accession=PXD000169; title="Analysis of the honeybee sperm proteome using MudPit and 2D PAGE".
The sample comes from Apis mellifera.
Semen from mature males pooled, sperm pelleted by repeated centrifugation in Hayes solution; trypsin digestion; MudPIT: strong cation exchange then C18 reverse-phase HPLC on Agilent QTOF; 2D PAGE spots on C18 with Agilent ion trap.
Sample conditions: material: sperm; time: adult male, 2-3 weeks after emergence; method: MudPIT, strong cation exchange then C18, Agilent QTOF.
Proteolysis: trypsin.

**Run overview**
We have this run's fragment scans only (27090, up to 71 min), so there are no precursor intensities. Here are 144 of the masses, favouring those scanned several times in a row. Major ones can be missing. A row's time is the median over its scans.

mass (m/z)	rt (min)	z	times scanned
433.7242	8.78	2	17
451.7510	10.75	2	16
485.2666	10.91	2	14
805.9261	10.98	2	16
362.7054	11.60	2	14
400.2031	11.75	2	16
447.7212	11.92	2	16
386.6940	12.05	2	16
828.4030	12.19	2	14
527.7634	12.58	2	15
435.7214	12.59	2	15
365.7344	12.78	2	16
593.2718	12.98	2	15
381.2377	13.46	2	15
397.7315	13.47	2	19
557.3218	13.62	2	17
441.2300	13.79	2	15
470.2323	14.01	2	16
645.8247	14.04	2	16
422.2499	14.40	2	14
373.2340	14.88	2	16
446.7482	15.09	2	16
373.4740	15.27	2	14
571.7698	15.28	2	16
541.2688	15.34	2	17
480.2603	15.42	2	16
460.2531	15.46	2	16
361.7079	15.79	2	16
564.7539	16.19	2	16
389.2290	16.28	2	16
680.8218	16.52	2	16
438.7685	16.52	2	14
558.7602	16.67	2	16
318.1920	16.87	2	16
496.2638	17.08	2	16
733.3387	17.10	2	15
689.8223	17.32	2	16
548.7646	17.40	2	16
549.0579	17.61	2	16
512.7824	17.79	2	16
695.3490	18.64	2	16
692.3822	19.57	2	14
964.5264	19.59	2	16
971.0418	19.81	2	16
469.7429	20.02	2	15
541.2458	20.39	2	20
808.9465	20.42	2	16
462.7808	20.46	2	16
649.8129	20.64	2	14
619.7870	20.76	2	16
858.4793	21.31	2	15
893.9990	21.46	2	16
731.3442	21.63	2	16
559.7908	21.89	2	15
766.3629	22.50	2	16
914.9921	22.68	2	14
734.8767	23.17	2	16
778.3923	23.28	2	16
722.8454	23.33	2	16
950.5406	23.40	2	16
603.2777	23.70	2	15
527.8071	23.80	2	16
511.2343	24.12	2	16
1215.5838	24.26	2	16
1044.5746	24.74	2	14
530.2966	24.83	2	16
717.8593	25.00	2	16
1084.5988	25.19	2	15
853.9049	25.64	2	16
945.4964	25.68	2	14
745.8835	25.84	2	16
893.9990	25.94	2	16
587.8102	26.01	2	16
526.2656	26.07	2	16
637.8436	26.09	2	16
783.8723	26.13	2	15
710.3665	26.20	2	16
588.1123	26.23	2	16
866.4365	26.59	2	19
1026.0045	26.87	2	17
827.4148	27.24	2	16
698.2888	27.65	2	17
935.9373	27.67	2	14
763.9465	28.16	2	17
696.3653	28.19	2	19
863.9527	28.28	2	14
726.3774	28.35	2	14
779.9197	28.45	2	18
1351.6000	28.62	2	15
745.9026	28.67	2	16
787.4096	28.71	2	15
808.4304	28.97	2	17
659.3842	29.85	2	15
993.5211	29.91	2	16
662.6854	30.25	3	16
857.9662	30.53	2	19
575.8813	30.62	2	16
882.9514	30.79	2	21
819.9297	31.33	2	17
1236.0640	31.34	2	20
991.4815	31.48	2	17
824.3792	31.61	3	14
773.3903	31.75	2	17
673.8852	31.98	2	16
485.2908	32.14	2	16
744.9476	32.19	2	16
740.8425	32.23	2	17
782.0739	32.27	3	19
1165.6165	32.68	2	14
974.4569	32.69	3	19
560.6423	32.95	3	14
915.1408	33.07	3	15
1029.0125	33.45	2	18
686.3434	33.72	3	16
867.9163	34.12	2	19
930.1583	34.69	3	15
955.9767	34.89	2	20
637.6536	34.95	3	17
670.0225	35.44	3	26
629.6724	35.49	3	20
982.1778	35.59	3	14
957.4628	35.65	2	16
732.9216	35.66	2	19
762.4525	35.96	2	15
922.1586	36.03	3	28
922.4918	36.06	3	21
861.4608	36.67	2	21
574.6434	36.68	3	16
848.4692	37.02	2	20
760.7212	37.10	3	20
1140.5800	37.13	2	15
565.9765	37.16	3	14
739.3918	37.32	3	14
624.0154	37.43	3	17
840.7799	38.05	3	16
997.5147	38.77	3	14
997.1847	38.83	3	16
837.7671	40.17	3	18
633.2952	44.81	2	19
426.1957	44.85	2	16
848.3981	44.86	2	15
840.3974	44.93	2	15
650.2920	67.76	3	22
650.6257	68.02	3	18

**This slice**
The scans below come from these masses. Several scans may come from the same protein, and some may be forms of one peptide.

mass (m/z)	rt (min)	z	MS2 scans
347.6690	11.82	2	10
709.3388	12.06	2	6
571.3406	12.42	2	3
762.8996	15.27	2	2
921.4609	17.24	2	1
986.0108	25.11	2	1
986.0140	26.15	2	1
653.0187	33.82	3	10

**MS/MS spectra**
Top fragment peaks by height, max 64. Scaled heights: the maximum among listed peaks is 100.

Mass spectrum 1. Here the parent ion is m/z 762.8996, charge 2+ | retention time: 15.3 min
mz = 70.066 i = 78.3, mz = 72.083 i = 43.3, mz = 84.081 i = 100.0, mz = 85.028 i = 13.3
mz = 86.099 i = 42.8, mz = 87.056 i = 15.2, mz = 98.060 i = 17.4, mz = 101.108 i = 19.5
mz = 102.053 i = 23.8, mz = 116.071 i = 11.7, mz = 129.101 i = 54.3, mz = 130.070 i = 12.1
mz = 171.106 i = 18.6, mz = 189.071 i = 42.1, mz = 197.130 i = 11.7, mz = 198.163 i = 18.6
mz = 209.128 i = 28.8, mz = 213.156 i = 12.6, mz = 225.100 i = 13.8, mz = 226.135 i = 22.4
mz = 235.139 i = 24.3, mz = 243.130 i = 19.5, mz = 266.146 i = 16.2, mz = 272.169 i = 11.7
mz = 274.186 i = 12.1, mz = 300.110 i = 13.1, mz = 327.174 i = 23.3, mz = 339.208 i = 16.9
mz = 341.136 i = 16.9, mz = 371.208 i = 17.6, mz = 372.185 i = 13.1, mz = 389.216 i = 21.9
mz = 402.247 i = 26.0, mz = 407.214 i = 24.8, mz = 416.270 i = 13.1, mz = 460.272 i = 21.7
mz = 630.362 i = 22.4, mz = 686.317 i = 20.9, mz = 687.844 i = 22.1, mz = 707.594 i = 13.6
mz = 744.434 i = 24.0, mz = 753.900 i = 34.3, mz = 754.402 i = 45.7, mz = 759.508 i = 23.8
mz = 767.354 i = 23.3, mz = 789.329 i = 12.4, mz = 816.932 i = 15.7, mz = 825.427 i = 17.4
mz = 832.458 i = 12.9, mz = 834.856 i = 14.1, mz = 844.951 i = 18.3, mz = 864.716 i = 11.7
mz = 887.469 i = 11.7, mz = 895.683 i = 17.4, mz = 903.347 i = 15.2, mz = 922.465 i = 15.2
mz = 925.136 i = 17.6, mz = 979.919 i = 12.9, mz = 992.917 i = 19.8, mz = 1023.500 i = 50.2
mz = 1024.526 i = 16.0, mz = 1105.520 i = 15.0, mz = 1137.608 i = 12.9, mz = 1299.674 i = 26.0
Candidate: KPYLTYELDQVR - 0.90
Fragment matches:
  274.186 y2 +VR
  402.247 y3 +Q
  630.362 y5 +LD
  922.465 y7 +YE
  1023.500 y8 +T
  1299.674 y10 +YL
  389.216 b3 +KPY
  209.128 b2-NH3
  371.208 b3-H2O
  372.185 b3-NH3
  1105.520 b9-H2O
  101.108 a1
  198.163 a2
  753.900 precursor-H2O++
  754.402 precursor-NH3++
  767.354 internal PYLTYE
  70.066 P immonium
  72.083 V immonium
  84.081 K-NH3 immonium
  86.099 L/I immonium
  102.053 E immonium

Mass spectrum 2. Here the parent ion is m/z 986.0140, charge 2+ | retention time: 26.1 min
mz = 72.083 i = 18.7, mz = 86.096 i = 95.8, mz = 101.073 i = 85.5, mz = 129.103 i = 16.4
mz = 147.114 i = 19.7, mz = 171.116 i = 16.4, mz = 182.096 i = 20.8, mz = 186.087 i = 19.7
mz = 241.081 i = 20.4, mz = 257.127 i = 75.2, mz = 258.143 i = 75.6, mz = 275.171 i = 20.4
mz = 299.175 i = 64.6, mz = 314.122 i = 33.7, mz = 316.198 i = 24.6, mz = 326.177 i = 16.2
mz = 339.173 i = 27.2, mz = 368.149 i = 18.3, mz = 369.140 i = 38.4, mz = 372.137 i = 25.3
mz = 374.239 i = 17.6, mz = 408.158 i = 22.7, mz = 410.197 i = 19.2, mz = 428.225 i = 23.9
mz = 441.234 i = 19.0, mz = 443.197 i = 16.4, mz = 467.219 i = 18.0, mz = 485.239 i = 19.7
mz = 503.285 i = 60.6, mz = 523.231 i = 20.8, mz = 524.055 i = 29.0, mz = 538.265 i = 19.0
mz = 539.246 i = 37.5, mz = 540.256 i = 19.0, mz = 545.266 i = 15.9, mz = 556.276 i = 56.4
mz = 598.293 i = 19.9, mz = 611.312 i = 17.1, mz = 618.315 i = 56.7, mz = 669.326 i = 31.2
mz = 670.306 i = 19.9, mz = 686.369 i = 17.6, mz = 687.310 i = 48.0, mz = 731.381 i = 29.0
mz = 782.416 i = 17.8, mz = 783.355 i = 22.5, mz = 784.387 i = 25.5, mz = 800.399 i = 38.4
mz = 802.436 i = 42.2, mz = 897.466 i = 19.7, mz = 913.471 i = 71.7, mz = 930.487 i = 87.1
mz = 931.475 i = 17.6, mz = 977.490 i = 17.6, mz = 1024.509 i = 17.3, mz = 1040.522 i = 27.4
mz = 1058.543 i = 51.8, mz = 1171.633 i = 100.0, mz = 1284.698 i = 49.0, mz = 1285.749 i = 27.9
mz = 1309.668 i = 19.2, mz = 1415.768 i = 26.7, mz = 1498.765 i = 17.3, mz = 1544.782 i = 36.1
Candidate: LGQQEMILQQALDEVQK - 0.99
Fragment matches:
  147.114 y1 +K
  275.171 y2 +Q
  374.239 y3 +V
  503.285 y4 +E
  618.315 y5 +D
  731.381 y6 +L
  802.436 y7 +A
  930.487 y8 +Q
  1058.543 y9 +Q
  1171.633 y10 +L
  1284.698 y11 +I
  1415.768 y12 +M
  1544.782 y13 +E
  171.116 b2 +LG
  299.175 b3 +Q
  556.276 b5 +QE
  687.310 b6 +M
  800.399 b7 +I
  913.471 b8 +L
  129.103 y1-H2O
  258.143 y2-NH3
  1040.522 y9-H2O
  410.197 b4-NH3
  538.265 b5-H2O
  539.246 b5-NH3
  669.326 b6-H2O
  670.306 b6-NH3
  782.416 b7-H2O
  783.355 b7-NH3
  1024.509 b9-NH3
  977.490 precursor-NH3++
  186.087 internal GQ
  257.127 internal QQ
  72.083 V immonium
  86.096 L/I immonium
  101.073 Q immonium
  540.256 b5-NH3 13C
  931.475 y8 13C

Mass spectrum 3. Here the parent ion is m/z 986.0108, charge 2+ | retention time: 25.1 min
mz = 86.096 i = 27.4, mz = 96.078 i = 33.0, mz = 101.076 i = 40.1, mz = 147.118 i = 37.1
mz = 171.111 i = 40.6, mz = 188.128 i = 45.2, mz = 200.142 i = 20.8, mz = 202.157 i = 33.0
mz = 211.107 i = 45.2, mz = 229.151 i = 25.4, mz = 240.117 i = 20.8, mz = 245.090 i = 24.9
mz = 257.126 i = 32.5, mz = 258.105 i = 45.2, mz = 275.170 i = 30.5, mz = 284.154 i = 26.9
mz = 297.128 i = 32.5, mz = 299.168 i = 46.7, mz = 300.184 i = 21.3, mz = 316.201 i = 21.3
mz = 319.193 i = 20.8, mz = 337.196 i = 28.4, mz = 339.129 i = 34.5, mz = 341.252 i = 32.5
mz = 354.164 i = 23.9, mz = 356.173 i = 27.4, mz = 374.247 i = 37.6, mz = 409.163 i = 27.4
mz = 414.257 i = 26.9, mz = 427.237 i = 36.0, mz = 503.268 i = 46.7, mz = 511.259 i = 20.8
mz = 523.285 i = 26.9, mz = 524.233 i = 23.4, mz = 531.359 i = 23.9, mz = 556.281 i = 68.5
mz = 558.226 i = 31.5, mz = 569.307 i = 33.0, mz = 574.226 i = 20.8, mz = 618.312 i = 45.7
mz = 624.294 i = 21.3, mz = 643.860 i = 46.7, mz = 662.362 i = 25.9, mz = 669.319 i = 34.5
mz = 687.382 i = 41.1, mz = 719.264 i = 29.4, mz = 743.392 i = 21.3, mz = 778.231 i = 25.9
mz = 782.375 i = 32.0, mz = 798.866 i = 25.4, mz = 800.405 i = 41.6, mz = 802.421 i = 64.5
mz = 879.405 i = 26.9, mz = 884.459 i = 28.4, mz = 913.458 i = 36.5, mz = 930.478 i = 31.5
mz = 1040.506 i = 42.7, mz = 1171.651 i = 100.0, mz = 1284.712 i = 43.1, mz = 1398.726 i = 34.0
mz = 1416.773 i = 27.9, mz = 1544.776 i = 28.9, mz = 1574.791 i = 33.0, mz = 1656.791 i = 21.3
Same precursor as scan 2. Recurring here: scan 2's y2, y3, y5, y7, y8, y10, y11 and y13.
Candidate: LGQQEMILQQALDEVQK - 0.99
Fragment matches:
  147.118 y1 +K
  275.170 y2 +Q
  374.247 y3 +V
  503.268 y4 +E
  618.312 y5 +D
  802.421 y7 +AL
  930.478 y8 +Q
  1171.651 y10 +LQ
  1284.712 y11 +I
  1544.776 y13 +EM
  171.111 b2 +LG
  299.168 b3 +Q
  427.237 b4 +Q
  556.281 b5 +E
  800.405 b7 +MI
  913.458 b8 +L
  1040.506 y9-H2O
  1398.726 y12-NH3
  669.319 b6-H2O
  782.375 b7-H2O
  257.126 internal QQ
  258.105 internal QE
  86.096 L/I immonium

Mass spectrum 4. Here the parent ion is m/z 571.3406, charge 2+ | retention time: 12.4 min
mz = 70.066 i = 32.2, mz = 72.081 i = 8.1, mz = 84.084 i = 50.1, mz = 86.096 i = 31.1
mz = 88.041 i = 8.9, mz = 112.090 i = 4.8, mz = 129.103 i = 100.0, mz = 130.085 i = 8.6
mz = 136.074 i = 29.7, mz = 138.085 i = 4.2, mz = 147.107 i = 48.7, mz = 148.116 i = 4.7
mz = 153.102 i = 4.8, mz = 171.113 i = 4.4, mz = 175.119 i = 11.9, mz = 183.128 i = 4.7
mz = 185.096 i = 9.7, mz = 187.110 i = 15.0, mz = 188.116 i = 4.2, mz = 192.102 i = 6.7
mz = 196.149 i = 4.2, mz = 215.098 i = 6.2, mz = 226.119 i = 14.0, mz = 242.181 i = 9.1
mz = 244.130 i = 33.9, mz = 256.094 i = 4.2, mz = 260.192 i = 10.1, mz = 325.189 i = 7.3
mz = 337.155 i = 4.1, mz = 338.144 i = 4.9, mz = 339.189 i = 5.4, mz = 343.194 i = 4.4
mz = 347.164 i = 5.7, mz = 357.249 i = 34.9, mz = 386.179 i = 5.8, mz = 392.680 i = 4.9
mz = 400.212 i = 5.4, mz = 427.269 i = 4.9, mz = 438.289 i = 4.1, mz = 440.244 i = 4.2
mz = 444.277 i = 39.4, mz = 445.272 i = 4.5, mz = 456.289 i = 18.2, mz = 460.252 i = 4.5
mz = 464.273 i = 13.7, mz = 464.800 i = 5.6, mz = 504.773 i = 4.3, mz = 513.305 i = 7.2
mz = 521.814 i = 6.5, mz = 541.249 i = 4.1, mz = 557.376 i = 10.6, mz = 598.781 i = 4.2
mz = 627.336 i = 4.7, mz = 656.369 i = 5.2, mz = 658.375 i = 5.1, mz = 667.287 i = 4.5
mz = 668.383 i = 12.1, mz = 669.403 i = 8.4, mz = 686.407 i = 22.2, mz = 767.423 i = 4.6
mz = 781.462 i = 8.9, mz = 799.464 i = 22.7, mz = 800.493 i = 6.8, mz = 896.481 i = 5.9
Candidate: VDKIEISPLK - 0.99
Fragment matches:
  147.107 y1 +K
  260.192 y2 +L
  357.249 y3 +P
  444.277 y4 +S
  557.376 y5 +I
  686.407 y6 +E
  799.464 y7 +I
  521.814 y9++ +DK
  215.098 b2 +VD
  343.194 b3 +K
  456.289 b4 +I
  129.103 y1-H2O
  130.085 y1-NH3
  242.181 y2-H2O
  427.269 y4-NH3
  668.383 y6-H2O
  669.403 y6-NH3
  781.462 y7-H2O
  513.305 y9-NH3++
  325.189 b3-H2O
  767.423 b7-H2O
  187.110 a2
  244.130 internal DK
  70.066 P immonium
  72.081 V immonium
  86.096 L/I immonium
  88.041 D immonium
  188.116 a2 13C

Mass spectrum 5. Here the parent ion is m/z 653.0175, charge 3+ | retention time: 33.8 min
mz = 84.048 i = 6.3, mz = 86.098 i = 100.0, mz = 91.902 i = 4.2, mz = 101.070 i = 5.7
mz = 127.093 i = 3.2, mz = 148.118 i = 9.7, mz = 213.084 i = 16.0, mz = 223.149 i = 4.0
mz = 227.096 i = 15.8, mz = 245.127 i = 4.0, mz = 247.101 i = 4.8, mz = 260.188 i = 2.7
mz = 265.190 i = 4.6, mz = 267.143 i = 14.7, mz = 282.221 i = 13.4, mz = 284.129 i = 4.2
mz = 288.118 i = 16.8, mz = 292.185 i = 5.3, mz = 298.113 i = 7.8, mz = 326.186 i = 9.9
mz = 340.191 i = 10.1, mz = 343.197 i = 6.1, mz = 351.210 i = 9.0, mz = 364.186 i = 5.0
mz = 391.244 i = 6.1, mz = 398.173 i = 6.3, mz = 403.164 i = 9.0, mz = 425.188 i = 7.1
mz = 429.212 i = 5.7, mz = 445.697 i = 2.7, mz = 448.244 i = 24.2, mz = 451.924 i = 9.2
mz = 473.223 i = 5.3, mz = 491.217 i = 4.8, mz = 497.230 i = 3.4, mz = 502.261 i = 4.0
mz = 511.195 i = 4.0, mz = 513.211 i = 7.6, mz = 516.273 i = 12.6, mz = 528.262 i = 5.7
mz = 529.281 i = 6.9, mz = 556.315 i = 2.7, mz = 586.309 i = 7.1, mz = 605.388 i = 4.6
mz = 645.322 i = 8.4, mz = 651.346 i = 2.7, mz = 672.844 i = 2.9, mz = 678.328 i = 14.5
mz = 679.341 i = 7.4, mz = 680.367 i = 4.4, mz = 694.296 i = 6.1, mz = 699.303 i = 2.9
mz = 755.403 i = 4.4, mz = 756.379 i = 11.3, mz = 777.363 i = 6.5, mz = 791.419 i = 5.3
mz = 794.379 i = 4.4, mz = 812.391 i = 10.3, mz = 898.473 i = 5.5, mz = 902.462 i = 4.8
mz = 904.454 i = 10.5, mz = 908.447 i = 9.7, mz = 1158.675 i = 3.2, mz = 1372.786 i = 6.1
Candidate: LTQWGPEIIQLTEGMIK - 0.99
Fragment matches:
  260.188 y2 +IK
  391.244 y3 +M
  448.244 y4 +G
  678.328 y6 +TE
  791.419 y7 +L
  343.197 b3 +LTQ
  529.281 b4 +W
  586.309 b5 +G
  812.391 b7 +PE
  902.462 y8-NH3
  794.379 b7-H2O
  908.447 b8-NH3
  288.118 internal TEG
  340.191 internal PEI
  86.098 L/I immonium
  101.070 Q immonium
  679.341 y6 13C

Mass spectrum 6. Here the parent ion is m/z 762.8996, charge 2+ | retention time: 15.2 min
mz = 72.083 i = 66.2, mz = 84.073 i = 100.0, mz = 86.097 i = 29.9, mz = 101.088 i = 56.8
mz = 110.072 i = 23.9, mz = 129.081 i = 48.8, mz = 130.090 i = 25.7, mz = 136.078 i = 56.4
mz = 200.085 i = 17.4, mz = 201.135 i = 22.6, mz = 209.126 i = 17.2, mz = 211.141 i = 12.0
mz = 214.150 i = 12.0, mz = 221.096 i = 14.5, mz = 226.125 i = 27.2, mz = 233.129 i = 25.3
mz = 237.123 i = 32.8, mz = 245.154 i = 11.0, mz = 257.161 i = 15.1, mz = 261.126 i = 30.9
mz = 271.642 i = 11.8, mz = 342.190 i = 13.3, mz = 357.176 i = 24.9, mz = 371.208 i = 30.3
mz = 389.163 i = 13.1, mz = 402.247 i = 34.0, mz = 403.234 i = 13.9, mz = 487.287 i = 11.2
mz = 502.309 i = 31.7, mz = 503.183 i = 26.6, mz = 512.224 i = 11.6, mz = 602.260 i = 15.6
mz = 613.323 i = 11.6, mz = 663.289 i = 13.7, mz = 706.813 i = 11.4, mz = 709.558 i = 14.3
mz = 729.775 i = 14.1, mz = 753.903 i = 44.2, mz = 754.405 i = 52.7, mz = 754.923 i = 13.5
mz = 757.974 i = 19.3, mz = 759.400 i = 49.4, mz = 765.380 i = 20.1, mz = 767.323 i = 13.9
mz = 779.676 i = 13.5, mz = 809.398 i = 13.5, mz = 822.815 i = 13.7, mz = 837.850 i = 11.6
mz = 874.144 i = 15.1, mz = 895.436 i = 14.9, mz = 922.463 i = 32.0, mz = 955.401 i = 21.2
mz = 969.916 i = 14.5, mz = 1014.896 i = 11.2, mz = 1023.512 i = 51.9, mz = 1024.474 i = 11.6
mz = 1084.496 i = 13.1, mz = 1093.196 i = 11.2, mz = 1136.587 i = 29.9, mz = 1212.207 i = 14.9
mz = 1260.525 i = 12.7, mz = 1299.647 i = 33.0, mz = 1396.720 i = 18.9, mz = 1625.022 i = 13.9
Same precursor as scan 1 and at about the same time. The peaks in common include that scan's y3, y7, y8 and y10.
Candidate: KPYLTYELDQVR - 0.90
Fragment matches:
  402.247 y3 +QVR
  759.400 y6 +ELD
  922.463 y7 +Y
  1023.512 y8 +T
  1136.587 y9 +L
  1299.647 y10 +Y
  1396.720 y11 +P
  502.309 b4
  895.436 b7 +TYE
  257.161 y2-NH3
  613.323 y5-NH3
  209.126 b2-NH3
  371.208 b3-H2O
  753.903 precursor-H2O++
  754.405 precursor-NH3++
  233.129 internal PY-CO
  261.126 internal PY
  357.176 internal LDQ
  72.083 V immonium
  86.097 L/I immonium
  136.078 Y immonium

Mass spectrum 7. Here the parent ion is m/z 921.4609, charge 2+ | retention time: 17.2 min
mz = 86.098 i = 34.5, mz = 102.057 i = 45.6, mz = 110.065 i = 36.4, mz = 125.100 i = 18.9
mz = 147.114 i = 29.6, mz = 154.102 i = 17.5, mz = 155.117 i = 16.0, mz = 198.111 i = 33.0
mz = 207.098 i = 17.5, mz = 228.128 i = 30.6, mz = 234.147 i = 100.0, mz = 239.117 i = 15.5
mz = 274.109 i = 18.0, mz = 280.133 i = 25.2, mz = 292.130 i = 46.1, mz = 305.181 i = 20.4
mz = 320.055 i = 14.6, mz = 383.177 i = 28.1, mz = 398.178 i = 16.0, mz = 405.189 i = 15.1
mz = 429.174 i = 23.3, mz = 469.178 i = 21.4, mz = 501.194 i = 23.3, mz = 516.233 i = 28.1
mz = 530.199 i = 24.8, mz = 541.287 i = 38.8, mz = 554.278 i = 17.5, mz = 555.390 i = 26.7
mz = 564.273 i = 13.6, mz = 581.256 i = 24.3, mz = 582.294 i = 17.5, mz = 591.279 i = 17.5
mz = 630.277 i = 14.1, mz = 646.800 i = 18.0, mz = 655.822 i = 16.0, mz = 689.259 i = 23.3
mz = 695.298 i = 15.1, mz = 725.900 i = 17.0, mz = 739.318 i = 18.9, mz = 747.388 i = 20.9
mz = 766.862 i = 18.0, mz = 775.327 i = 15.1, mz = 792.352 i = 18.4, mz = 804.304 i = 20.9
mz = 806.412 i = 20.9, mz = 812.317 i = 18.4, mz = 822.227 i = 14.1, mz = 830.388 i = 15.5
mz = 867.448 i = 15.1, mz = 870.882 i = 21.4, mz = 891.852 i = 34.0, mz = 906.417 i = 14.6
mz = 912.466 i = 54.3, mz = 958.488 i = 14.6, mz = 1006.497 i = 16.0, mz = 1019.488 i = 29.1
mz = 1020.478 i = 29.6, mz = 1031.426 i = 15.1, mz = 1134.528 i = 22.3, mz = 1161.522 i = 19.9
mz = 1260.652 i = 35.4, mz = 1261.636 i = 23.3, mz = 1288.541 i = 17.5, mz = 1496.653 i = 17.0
Candidate: ETTHIVDASNLENLASK - 0.99
Fragment matches:
  147.114 y1 +K
  234.147 y2 +S
  305.181 y3 +A
  1260.652 y12
  582.294 b5
  655.822 b12++
  958.488 y9-NH3
  747.388 y14-NH3++
  102.057 a1
  912.466 precursor-H2O++
  274.109 internal DAS
  86.098 L/I immonium
  1261.636 y12 13C

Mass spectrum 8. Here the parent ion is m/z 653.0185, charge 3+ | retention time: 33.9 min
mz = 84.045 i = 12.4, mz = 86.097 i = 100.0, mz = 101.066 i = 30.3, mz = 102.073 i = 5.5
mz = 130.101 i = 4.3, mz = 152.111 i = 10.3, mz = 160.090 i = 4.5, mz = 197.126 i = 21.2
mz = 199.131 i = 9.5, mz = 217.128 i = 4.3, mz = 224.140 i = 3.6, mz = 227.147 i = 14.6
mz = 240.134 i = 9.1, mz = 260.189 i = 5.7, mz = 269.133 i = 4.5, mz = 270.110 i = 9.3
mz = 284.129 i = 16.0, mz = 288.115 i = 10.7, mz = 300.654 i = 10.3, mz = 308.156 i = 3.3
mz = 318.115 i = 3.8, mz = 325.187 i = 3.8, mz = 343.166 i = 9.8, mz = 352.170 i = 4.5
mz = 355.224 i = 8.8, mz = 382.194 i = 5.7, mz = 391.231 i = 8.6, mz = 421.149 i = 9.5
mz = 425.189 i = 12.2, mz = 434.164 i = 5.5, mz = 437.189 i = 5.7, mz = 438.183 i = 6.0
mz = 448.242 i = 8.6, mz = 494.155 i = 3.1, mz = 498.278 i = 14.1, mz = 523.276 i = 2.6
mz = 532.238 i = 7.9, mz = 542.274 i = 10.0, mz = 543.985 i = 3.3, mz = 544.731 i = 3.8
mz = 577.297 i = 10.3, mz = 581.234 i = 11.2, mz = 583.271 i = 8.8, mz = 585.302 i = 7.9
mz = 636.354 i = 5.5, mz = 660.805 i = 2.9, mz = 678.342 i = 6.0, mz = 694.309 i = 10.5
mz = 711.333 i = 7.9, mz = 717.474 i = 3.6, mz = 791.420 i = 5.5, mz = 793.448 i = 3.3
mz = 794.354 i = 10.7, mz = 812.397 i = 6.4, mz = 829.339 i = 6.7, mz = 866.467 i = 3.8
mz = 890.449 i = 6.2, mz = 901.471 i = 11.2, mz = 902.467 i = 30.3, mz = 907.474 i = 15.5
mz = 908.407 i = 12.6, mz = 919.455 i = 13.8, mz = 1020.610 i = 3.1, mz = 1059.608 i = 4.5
Same precursor as scan 5 and at about the same time. Shared peaks include scan 5's b7, y2, y4, y6 and y7.
Candidate: LTQWGPEIIQLTEGMIK - 0.90
Fragment matches:
  260.189 y2 +IK
  391.231 y3 +M
  448.242 y4 +G
  577.297 y5 +E
  678.342 y6 +T
  791.420 y7 +L
  919.455 y8 +Q
  812.397 b7
  901.471 y8-H2O
  902.467 y8-NH3
  197.126 b2-H2O
  325.187 b3-H2O
  794.354 b7-H2O
  907.474 b8-H2O
  908.407 b8-NH3
  288.115 internal TEG
  355.224 internal IIQ
  84.045 E-H2O immonium
  86.097 L/I immonium
  101.066 Q immonium

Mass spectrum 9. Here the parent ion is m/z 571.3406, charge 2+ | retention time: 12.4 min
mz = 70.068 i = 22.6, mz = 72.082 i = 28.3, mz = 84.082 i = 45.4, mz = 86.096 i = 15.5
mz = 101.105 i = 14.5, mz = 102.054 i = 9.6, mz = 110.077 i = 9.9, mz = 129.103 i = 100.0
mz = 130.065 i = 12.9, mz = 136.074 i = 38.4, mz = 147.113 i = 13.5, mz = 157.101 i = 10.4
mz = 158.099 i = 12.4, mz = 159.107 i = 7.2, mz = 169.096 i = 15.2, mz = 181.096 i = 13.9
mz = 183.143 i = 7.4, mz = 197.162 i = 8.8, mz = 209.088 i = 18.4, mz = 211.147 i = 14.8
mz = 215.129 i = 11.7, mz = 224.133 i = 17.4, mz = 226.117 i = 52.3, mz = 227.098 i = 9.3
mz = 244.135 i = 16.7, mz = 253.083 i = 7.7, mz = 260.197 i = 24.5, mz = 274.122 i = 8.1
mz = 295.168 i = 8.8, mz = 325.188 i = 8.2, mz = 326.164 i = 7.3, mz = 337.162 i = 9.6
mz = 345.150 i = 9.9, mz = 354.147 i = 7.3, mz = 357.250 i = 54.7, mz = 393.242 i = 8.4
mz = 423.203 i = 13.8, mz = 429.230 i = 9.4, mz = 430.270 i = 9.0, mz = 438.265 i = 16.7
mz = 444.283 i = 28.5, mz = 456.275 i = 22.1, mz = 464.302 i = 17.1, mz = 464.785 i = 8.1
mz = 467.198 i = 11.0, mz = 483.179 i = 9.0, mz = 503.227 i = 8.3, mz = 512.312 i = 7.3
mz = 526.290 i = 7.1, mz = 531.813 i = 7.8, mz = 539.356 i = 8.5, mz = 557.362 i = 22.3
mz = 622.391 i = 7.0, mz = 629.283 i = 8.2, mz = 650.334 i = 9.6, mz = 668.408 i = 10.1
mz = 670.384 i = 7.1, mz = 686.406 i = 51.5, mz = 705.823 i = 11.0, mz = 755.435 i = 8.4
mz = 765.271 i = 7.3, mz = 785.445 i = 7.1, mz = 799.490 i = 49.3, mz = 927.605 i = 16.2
Same precursor as scan 4 and at about the same time. The peaks in common include that scan's y1, y2, y3, y4 and y6.
Candidate: VDKIEISPLK - 0.99
Fragment matches:
  147.113 y1 +K
  260.197 y2 +L
  357.250 y3 +P
  444.283 y4 +S
  557.362 y5 +I
  686.406 y6 +E
  799.490 y7 +I
  927.605 y8 +K
  464.302 y8++
  456.275 b4
  785.445 b7 +EIS
  129.103 y1-H2O
  539.356 y5-H2O
  668.408 y6-H2O
  325.188 b3-H2O
  326.164 b3-NH3
  438.265 b4-H2O
  70.068 P immonium
  72.082 V immonium
  84.082 K-NH3 immonium
  86.096 L/I immonium
  101.105 K immonium
  102.054 E immonium

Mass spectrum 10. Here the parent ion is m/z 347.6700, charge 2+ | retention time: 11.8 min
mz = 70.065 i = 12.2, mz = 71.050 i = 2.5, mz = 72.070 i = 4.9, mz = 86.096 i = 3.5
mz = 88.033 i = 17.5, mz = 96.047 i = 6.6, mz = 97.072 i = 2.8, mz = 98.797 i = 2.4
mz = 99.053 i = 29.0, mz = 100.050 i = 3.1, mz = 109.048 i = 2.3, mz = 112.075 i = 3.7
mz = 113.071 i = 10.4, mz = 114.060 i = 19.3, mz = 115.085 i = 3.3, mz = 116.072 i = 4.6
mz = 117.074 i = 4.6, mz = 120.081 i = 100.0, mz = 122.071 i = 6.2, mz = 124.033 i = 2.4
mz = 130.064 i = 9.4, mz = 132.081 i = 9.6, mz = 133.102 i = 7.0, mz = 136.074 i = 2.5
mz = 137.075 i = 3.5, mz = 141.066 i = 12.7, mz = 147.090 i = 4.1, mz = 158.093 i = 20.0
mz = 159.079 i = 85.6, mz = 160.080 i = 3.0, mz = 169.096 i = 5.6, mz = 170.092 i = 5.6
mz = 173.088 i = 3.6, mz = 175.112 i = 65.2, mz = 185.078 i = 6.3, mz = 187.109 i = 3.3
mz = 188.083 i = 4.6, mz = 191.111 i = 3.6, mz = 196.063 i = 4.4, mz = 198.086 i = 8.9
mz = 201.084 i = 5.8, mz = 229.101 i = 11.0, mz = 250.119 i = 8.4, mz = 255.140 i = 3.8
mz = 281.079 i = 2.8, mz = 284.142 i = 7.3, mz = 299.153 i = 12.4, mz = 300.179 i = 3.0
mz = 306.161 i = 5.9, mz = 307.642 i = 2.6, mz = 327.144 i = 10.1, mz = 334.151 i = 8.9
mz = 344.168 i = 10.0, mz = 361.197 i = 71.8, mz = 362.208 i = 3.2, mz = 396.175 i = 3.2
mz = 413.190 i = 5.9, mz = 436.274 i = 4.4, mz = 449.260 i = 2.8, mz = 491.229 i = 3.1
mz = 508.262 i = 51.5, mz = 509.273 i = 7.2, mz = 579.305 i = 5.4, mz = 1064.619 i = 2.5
Candidate: SSTGNTK - 0.40
Fragment matches:
  362.208 y3 +NTK

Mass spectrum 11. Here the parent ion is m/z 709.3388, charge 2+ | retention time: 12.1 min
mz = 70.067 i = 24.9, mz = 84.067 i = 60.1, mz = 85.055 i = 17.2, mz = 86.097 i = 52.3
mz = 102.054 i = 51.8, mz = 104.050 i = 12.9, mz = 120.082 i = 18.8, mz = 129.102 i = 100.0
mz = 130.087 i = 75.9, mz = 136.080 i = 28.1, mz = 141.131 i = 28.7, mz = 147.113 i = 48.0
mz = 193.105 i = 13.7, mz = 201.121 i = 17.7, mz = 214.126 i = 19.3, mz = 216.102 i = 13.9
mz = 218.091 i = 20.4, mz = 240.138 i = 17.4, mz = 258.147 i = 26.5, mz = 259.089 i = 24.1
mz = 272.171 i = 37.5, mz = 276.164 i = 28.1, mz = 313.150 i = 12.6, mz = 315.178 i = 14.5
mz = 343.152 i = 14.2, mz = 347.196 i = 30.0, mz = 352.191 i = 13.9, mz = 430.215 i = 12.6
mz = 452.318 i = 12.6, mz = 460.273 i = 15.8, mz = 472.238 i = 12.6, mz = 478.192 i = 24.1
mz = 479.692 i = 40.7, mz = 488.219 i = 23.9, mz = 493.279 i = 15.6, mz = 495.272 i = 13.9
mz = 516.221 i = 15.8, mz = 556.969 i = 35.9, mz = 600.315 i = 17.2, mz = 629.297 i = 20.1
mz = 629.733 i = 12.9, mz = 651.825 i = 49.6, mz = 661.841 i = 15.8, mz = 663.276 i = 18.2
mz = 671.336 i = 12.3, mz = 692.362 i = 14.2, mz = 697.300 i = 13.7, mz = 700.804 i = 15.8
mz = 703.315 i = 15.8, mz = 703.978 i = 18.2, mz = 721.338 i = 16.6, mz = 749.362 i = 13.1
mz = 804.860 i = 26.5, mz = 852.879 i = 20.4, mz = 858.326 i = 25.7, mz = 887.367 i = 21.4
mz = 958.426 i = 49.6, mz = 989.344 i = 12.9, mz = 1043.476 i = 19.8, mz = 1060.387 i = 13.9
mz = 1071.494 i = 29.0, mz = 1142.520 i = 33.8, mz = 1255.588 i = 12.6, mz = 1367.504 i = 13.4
Candidate: DREDLEEALAEK - 0.99
Fragment matches:
  147.113 y1 +K
  276.164 y2 +E
  347.196 y3 +A
  460.273 y4 +L
  651.825 y11++
  516.221 b4
  629.297 b5 +L
  887.367 b7 +EE
  958.426 b8 +A
  479.692 b8++
  1071.494 b9 +L
  1142.520 b10 +A
  129.102 y1-H2O
  130.087 y1-NH3
  258.147 y2-H2O
  700.804 precursor-NH3++
  86.097 L/I immonium
  102.054 E immonium

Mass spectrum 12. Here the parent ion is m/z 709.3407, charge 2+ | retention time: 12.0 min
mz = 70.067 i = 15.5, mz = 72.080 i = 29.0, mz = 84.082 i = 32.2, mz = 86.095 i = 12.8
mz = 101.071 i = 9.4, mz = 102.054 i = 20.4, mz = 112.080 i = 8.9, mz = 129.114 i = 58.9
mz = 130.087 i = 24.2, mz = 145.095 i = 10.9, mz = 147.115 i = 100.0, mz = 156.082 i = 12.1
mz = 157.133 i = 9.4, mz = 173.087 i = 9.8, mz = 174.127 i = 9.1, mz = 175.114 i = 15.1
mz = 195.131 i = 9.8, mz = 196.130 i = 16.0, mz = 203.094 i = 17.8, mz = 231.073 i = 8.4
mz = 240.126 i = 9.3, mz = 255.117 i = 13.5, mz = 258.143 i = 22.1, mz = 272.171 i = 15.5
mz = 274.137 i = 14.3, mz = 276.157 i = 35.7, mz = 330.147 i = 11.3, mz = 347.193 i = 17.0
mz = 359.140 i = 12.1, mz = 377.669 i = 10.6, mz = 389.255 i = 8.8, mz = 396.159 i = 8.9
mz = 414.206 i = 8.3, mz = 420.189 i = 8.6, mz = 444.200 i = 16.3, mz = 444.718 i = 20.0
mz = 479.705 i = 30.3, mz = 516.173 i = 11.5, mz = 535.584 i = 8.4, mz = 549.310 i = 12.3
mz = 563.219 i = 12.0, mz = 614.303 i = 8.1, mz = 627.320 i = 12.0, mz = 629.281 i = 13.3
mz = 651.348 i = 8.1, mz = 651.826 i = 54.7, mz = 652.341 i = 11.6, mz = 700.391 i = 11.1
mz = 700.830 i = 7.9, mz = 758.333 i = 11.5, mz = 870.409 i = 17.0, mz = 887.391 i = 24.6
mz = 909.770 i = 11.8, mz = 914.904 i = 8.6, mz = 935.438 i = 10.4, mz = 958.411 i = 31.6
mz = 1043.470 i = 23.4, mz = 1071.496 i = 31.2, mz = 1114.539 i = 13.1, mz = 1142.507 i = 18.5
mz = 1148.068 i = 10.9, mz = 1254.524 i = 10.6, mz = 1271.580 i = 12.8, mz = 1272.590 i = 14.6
Same precursor as scan 11 and at about the same time. The peaks in common include that scan's b8, b9, b10, y1, y2, y3 and y11++.
Candidate: DREDLEEALAEK - 0.99
Fragment matches:
  147.115 y1 +K
  276.157 y2 +E
  347.193 y3 +A
  651.826 y11++
  629.281 b5
  758.333 b6 +E
  887.391 b7 +E
  444.200 b7++
  958.411 b8 +A
  479.705 b8++
  1071.496 b9 +L
  1142.507 b10 +A
  1271.580 b11 +E
  130.087 y1-NH3
  258.143 y2-H2O
  255.117 b2-NH3
  1254.524 b11-NH3
  1114.539 a10
  700.830 precursor-NH3++
  84.082 K-NH3 immonium
  86.095 L/I immonium
  102.054 E immonium
  129.114 R immonium
  1272.590 b11 13C

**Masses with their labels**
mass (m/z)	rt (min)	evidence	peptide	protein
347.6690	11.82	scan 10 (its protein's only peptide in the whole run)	SSTGNTK (only a guess)	E3 ubiquitin-protein ligase (A0A7M7IJD5), if the peptide is right (rests on one peptide)
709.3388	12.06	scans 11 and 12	DREDLEEALAEK	Glutamine-rich protein 2 (A0A7M7L5T3)
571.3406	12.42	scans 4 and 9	VDKIEISPLK	Glutamine-rich protein 2 (A0A7M7L5T3)
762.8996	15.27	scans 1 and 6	KPYLTYELDQVR	Glutamine-rich protein 2 (A0A7M7L5T3)
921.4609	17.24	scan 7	ETTHIVDASNLENLASK	Glutamine-rich protein 2 (A0A7M7L5T3)
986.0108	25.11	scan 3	LGQQEMILQQALDEVQK	Glutamine-rich protein 2 (A0A7M7L5T3)
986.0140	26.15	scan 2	LGQQEMILQQALDEVQK	Glutamine-rich protein 2 (A0A7M7L5T3)
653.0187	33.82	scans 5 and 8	LTQWGPEIIQLTEGMIK	Glutamine-rich protein 2 (A0A7M7L5T3)

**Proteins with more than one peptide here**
- Scans 1, 2, 3, 4, 5, 6, 7, 8, 9, 11 and 12: 6 peptides of Glutamine-rich protein 2 (LOC102654344, A0A7M7L5T3). These scans cover residues 464-480, 530-541, 574-590, 596-605, 672-683 and 783-799 of its 839 residues.